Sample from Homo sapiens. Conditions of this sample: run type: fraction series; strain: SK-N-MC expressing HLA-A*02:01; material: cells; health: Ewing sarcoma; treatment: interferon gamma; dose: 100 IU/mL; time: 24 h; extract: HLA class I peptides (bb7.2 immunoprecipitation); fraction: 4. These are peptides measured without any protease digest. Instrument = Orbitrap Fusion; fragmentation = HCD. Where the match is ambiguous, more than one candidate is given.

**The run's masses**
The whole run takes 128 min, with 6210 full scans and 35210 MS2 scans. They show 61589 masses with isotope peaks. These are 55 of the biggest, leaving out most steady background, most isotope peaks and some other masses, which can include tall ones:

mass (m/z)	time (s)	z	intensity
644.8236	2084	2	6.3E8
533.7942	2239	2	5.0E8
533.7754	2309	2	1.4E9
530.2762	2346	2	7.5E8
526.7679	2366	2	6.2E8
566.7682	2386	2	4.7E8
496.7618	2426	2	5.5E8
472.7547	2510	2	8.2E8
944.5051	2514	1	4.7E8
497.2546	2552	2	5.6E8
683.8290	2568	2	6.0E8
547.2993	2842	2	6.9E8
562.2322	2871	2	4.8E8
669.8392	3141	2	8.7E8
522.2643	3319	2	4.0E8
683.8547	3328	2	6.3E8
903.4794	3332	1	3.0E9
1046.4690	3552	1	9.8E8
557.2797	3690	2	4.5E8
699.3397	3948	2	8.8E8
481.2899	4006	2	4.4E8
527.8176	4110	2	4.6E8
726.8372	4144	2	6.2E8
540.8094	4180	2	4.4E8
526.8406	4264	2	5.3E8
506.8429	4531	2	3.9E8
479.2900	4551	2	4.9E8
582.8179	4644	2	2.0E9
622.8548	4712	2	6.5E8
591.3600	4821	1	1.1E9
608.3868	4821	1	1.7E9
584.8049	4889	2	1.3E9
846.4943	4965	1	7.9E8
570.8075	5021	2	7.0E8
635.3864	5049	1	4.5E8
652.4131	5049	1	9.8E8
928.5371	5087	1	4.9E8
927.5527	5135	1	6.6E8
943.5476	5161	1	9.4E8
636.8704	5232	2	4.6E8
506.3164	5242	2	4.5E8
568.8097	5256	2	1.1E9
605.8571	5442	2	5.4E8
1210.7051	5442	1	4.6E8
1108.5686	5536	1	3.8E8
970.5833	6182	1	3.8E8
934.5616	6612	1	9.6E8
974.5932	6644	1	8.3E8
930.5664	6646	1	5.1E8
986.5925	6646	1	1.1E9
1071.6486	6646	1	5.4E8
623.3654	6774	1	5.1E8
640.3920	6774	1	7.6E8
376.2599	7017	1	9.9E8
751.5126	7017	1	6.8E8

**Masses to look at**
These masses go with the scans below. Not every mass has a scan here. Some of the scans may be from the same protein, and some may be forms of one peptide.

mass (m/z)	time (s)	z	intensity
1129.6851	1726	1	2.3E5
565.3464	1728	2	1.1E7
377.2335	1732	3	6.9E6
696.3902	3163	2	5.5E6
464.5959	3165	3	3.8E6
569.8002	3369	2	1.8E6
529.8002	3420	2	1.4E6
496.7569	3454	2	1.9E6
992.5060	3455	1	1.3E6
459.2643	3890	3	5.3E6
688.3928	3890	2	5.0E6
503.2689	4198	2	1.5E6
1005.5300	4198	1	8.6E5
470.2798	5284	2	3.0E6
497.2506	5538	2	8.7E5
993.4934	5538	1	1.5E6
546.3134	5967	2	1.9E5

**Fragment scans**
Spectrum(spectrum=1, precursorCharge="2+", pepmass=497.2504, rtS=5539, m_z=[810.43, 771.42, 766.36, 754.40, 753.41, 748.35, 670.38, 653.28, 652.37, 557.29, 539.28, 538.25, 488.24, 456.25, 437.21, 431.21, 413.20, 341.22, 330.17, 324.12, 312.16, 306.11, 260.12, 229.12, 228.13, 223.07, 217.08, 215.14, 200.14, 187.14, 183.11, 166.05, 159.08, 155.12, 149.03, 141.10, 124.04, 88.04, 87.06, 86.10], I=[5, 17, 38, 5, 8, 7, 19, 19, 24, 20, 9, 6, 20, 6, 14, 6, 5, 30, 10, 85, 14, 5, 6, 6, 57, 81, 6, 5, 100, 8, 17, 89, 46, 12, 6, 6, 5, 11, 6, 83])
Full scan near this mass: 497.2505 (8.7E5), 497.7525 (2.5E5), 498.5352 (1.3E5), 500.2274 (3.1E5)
Best candidate: NLIDTITGM(+15.99) [99%]
From: ATP-dependent DNA helicase DDX11 (DDX11, Q96FC9) (or a close relative)
Fragment assignments:
86.10  imm. L/I
87.06  a1
88.04  imm. D
159.08  y2-CH4SO
166.05  y1
187.14  int. TI-CO
200.14  a2
215.14  int. TI
217.08  int. DT
223.07  y2
228.13  b2
229.12  int. ID
260.12  y3-CH4SO
306.11  y3-H2O
312.16  int. IDT-H2O
324.12  y3
330.17  int. IDT
341.22  b3
431.21  int. DTIT
437.21  y4
456.25  b4
488.24  precursor-H2O²⁺
538.25  y5
539.28  b5-H2O
557.29  b5
652.37  b6-H2O
653.28  y6
670.38  b6
748.35  y7-H2O
753.41  b7-H2O
754.40  b7-NH3
766.36  y7
771.42  b7
810.43  b8-H2O

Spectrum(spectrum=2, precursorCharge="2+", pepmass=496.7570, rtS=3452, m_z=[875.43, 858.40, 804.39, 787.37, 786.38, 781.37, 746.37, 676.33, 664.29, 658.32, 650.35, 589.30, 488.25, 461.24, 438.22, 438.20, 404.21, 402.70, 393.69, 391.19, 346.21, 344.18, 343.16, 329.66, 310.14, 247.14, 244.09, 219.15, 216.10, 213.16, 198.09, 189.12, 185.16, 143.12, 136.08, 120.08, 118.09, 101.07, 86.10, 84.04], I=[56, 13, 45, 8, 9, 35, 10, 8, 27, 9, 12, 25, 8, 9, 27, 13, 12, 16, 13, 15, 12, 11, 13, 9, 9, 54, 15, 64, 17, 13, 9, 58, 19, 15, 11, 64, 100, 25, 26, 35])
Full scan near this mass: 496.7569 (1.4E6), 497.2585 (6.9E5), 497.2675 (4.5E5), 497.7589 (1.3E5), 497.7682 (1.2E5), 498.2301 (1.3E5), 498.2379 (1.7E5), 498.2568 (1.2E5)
Best candidate: FVVDQSQAV [99%]
From: Scaffold protein ILK (ILK, Q13418)
Fragment assignments:
84.04  imm. Q-NH3
101.07  imm. Q
118.09  y1
120.08  imm. F
189.12  y2
198.09  int. QS-H2O
216.10  int. QS
219.15  a2
244.09  int. DQ
247.14  b2
343.16  int. VDQ
346.21  b3
404.21  y4
461.24  b4
488.25  precursor-NH3²⁺
589.30  b5
658.32  b6-H2O
676.33  b6
746.37  y7
786.38  b7-H2O
787.37  b7-NH3
804.39  b7
858.40  b8-NH3
875.43  b8

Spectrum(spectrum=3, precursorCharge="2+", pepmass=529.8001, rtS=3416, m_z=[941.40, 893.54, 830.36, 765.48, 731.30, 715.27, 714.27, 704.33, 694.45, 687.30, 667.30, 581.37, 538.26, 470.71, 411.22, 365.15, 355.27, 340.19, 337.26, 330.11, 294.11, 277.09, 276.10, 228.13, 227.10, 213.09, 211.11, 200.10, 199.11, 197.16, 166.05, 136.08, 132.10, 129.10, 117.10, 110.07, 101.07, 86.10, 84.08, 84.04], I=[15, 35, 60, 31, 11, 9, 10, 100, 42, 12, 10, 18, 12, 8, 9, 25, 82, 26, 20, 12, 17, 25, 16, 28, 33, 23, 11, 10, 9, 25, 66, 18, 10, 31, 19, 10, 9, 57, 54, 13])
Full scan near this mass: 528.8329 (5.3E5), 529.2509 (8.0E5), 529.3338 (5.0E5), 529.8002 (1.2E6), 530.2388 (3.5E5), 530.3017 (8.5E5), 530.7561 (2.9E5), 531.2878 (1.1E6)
Best candidate: KLLPEIAQM(+15.99) [99%]
From: WD repeat-containing protein 35 (WDR35, Q9P2L0)
Fragment assignments:
84.04  imm. E-H2O
84.08  imm. K-NH3
86.10  imm. L/I
101.07  imm. Q
166.05  y1
199.11  int. PE-CO
200.10  int. AQ
227.10  int. PE
276.10  y2-H2O
277.09  y2-NH3
294.11  y2
337.26  b3-H2O
340.19  int. LPE
355.27  b3
365.15  y3
411.22  int. PEIA
581.37  b5
687.30  y6-NH3
694.45  b6
704.33  y6
765.48  b7
893.54  b8

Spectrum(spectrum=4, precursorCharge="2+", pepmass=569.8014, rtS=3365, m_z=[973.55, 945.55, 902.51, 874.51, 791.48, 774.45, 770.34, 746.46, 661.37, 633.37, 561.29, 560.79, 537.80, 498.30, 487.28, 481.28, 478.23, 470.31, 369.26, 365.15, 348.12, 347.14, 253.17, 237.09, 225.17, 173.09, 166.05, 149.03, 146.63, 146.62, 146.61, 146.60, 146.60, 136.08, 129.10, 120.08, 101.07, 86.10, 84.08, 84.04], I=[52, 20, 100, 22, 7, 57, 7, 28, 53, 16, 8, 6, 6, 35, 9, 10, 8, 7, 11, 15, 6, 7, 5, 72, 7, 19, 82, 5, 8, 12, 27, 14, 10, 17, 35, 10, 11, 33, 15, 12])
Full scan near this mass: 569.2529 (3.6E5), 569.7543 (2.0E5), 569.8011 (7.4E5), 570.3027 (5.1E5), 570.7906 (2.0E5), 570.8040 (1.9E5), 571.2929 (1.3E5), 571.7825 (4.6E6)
Best candidate: RLVEYLQAM(+15.99) [99%]
From: Gamma-tubulin complex component 5 (TUBGCP5, Q96RT8)
Fragment assignments:
84.04  imm. E-H2O
86.10  imm. L/I
101.07  imm. Q
136.08  imm. Y
166.05  y1
173.09  y2-CH4SO
237.09  y2
253.17  b2-NH3
347.14  y3-H2O
348.12  y3-NH3
365.15  y3
369.26  b3
470.31  a4
478.23  y4
481.28  b4-NH3
487.28  b8²⁺
498.30  b4
537.80  precursor-CH4SO²⁺
560.79  precursor-H2O²⁺
561.29  precursor-NH3²⁺
633.37  a5
661.37  b5
746.46  a6
770.34  y6
774.45  b6
874.51  a7
902.51  b7
945.55  a8
973.55  b8

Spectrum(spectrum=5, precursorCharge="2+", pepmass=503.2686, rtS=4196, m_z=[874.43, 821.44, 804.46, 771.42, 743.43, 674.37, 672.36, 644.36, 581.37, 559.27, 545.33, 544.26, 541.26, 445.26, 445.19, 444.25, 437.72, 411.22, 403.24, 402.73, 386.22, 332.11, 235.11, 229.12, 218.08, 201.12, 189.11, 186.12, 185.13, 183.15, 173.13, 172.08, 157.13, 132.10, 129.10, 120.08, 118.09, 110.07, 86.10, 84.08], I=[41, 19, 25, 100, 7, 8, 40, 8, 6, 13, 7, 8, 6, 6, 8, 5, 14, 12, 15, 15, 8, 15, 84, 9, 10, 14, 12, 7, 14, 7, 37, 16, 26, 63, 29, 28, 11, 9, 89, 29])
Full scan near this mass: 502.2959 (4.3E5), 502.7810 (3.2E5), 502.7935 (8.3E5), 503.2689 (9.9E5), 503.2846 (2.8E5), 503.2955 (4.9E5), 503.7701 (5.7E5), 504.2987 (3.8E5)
Best candidate: KVTDDLVCL [99%]
From: Signal recognition particle 9 kDa protein (SRP9, P49458)
Fragment assignments:
84.08  imm. K-NH3
86.10  imm. L/I
132.10  y1
173.13  int. VT-CO
201.12  int. VT
229.12  int. DL
235.11  y2
332.11  int. TDD
386.22  b7²⁺
437.72  b8²⁺
444.25  b4
445.19  int. TDDL
541.26  b5-H2O
559.27  b5
644.36  a6
672.36  b6
743.43  a7
771.42  b7
874.43  b8

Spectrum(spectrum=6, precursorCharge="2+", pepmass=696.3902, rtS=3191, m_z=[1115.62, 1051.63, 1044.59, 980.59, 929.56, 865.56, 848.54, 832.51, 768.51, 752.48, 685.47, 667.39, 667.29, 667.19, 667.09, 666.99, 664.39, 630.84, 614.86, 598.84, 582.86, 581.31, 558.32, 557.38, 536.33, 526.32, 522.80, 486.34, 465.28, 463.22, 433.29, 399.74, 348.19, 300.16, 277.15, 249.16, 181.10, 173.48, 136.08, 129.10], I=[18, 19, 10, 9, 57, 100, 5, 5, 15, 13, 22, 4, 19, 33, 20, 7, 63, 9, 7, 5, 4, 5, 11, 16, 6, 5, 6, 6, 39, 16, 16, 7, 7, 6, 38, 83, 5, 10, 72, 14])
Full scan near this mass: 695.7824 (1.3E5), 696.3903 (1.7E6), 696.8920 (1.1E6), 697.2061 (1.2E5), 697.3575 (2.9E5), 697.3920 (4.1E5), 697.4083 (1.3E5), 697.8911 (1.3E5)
Best candidate: YLADPM(+15.99)KARVVL [99%]
From: Signal recognition particle 9 kDa protein (SRP9, P49458)
Fragment assignments:
136.08  imm. Y
249.16  a2
277.15  b2
300.16  int. LAD
348.19  b3
433.29  y8-CH4SO²⁺
463.22  b4
465.28  y8²⁺
486.34  y4
522.80  y9²⁺
526.32  y10-CH4SO²⁺
557.38  y5
558.32  y10²⁺
581.31  b10²⁺
582.86  y11-CH4SO²⁺
614.86  y11²⁺
630.84  b11²⁺
664.39  precursor-CH4SO²⁺
685.47  y6
768.51  y7-CH4SO
832.51  y7
865.56  y8-CH4SO
929.56  y8
980.59  y9-CH4SO
1044.59  y9
1051.63  y10-CH4SO
1115.62  y10

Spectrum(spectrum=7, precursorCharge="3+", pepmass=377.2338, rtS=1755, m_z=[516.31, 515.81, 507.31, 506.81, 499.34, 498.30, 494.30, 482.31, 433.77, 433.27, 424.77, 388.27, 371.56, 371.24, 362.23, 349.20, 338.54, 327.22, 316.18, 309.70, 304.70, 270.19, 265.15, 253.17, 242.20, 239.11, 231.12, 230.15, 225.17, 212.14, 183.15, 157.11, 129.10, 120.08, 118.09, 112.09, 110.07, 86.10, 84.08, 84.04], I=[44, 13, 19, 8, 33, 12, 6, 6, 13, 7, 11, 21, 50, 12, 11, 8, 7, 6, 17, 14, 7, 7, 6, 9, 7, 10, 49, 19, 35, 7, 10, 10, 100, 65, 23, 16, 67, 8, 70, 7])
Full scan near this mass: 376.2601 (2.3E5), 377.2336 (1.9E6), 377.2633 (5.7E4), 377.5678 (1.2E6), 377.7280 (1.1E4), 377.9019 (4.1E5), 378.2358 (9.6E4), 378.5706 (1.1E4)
Best candidate: RLTKHTKFV [99%]
From: Large ribosomal subunit protein eL36 (RPL36, Q9Y3U8)
Fragment assignments:
84.08  imm. K-NH3
86.10  imm. L/I
110.07  imm. H
112.09  imm. R-NH3
118.09  y1
120.08  imm. F
212.14  int. TK-H2O
230.15  int. TK
239.11  int. HT
242.20  a2
253.17  b2-NH3
265.15  y2
270.19  b2
309.70  b5-H2O²⁺
316.18  y5²⁺
371.24  b3
433.27  b7²⁺
482.31  b4-NH3
494.30  y4
499.34  b4
506.81  b8²⁺

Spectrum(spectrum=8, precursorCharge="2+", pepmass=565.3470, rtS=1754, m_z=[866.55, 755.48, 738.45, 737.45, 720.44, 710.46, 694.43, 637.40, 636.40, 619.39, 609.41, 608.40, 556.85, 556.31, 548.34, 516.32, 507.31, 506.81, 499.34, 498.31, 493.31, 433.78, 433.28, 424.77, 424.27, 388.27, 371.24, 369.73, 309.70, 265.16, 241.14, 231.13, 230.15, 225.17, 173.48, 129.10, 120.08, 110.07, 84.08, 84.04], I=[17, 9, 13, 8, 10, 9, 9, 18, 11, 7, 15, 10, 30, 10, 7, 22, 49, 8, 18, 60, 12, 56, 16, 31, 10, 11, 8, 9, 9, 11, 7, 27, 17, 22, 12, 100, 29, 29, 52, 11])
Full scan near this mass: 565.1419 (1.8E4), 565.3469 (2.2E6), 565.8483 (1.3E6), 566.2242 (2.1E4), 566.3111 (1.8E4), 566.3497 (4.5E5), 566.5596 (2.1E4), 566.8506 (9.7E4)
The same neutral mass as scan 7, in a different charge state and at about the same time. The peaks in common include scan 7's b3, b4, b7²⁺, b8²⁺ and y2.
Best candidate: RLTKHTKFV [99%]
From: Large ribosomal subunit protein eL36 (RPL36, Q9Y3U8)
Fragment assignments:
84.08  imm. K-NH3
110.07  imm. H
120.08  imm. F
265.16  y2
309.70  b5-H2O²⁺
371.24  b3
424.27  b7-H2O²⁺
433.28  b7²⁺
499.34  b4
506.81  b8²⁺
608.40  a5
636.40  b5
737.45  b6

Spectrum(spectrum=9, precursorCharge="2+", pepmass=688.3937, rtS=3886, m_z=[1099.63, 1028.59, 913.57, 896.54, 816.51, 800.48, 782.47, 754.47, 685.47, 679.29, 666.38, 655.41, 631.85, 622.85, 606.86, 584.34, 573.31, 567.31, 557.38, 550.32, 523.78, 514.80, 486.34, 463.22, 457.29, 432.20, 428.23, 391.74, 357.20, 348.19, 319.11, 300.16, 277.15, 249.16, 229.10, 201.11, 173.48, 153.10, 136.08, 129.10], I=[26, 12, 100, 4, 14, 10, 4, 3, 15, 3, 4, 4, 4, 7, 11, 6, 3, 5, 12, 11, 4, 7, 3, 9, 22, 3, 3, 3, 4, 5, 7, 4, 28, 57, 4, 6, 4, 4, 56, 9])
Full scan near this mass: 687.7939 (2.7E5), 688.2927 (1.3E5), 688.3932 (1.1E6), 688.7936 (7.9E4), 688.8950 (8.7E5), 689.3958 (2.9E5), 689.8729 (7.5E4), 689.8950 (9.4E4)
Compared with scan 6, this peptide measures about 15.99 Da lighter. Shared peaks include scan 6's b2, b3, b4, y4, y5 and y6. Shifted by that mass, divided by the ion's charge: scan 6's b10²⁺ to 573.31, b11²⁺ to 622.85, y7 to 816.51, y8 to 913.57, y8²⁺ to 457.29.
Best candidate: YLADPMKARVVL [99%]
From: Signal recognition particle 9 kDa protein (SRP9, P49458)
Fragment assignments:
136.08  imm. Y
201.11  int. PM-CO
229.10  int. PM
249.16  a2
277.15  b2
300.16  int. LAD
348.19  b3
357.20  int. PMK
428.23  int. PMKA
457.29  y8²⁺
463.22  b4
486.34  y4
514.80  y9²⁺
523.78  b9²⁺
550.32  y10²⁺
557.38  y5
573.31  b10²⁺
584.34  int. PMKAR
606.86  y11²⁺
622.85  b11²⁺
685.47  y6
816.51  y7
896.54  y8-NH3
913.57  y8
1028.59  y9
1099.63  y10

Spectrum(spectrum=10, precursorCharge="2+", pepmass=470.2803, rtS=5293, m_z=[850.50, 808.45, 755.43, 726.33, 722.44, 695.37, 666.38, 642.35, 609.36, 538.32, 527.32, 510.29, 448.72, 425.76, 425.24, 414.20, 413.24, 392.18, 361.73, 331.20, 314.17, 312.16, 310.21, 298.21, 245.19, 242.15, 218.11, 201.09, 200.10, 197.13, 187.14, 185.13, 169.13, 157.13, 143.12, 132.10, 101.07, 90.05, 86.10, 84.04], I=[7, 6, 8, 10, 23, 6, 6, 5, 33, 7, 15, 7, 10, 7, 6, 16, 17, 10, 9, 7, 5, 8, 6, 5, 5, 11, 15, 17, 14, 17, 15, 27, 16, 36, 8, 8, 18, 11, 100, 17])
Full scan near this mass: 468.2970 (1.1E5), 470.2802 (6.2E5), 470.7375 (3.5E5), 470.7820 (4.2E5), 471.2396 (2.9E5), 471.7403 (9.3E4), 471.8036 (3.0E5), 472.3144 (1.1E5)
Best candidate: ALLDPVLQA [99%]
From: Fanconi anemia group E protein (FANCE, Q9HB96)
Fragment assignments:
84.04  imm. Q-NH3
86.10  imm. L/I
90.05  y1
101.07  imm. Q
157.13  a2
169.13  int. PV-CO
185.13  b2
197.13  int. PV
200.10  y2-H2O
201.09  y2-NH3
218.11  y2
242.15  int. LQ
298.21  b3
310.21  int. PVL
312.16  int. DPV
314.17  y3-NH3
331.20  y3
413.24  b4
425.24  int. LDPV
510.29  b5
527.32  y5
609.36  b6
642.35  y6
722.44  b7
755.43  y7
850.50  b8

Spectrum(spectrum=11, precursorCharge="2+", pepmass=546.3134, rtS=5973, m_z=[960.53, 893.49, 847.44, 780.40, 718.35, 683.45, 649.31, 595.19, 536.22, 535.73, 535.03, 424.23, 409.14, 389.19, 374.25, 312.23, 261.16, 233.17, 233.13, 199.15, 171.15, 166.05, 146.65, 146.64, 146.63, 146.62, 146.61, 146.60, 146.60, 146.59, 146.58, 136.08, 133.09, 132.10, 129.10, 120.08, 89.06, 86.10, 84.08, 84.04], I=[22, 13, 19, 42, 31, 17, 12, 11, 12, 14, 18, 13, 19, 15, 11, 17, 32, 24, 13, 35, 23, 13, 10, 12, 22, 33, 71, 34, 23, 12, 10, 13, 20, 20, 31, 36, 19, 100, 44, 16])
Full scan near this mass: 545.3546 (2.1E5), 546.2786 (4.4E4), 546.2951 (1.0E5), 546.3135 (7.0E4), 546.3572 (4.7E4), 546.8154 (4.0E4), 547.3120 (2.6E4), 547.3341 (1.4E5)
Best candidate: VVLPYQM(+15.99)LL [99%]
From: ATP-dependent DNA helicase DDX11 (DDX11, Q96FC9) (or a close relative)
Fragment assignments:
84.04  imm. Q-NH3
86.10  imm. L/I
132.10  y1
136.08  imm. Y
171.15  a2
199.15  b2
312.23  b3
389.19  int. PYQ
536.22  int. PYQM(+15.99)
649.31  int. PYQM(+15.99)L
780.40  y6
847.44  b7
893.49  y7
960.53  b8
Looks chimeric with: FLLPVINEM(+15.99) [z=2] - y1 166.05, b2 261.16, b3 374.25, y3 409.14, b6 683.45, y6 718.35

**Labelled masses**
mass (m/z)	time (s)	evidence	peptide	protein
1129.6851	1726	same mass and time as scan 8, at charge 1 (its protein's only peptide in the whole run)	RLTKHTKFV	RPL36 (rests on one peptide)
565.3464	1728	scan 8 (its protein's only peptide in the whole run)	RLTKHTKFV	RPL36 (rests on one peptide)
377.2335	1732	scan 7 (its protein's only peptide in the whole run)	RLTKHTKFV	RPL36 (rests on one peptide)
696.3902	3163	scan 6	YLADPM(+15.99)KARVVL	SRP9
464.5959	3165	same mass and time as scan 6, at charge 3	YLADPM(+15.99)KARVVL	SRP9
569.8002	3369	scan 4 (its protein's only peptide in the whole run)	RLVEYLQAM(+15.99)	TUBGCP5 (rests on one peptide)
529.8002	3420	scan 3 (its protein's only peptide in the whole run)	KLLPEIAQM(+15.99)	WDR35 (rests on one peptide)
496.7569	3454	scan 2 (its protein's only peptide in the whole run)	FVVDQSQAV	ILK (rests on one peptide)
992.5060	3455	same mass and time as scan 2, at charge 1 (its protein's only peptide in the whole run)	FVVDQSQAV	ILK (rests on one peptide)
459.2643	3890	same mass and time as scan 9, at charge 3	YLADPMKARVVL	SRP9
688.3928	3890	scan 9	YLADPMKARVVL	SRP9
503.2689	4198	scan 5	KVTDDLVCL	SRP9
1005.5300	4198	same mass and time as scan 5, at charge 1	KVTDDLVCL	SRP9
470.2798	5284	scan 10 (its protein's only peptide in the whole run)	ALLDPVLQA	FANCE (rests on one peptide)
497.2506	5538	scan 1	NLIDTITGM(+15.99)	DDX11 (or a close relative)
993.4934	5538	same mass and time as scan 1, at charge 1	NLIDTITGM(+15.99)	DDX11 (or a close relative)
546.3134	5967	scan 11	VVLPYQM(+15.99)LL	DDX11 (or a close relative)

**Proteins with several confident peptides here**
- Scans 1 and 11: 2 peptides of ATP-dependent DNA helicase DDX11 (DDX11, Q96FC9). These scans cover residues 365-373 and 397-405 of its 970 residues. Each could also come from a close relative.
- Scans 5, 6 and 9: 2 peptides of Signal recognition particle 9 kDa protein (SRP9, P49458). These scans cover residues 18-29 and 41-49 of its 86 residues.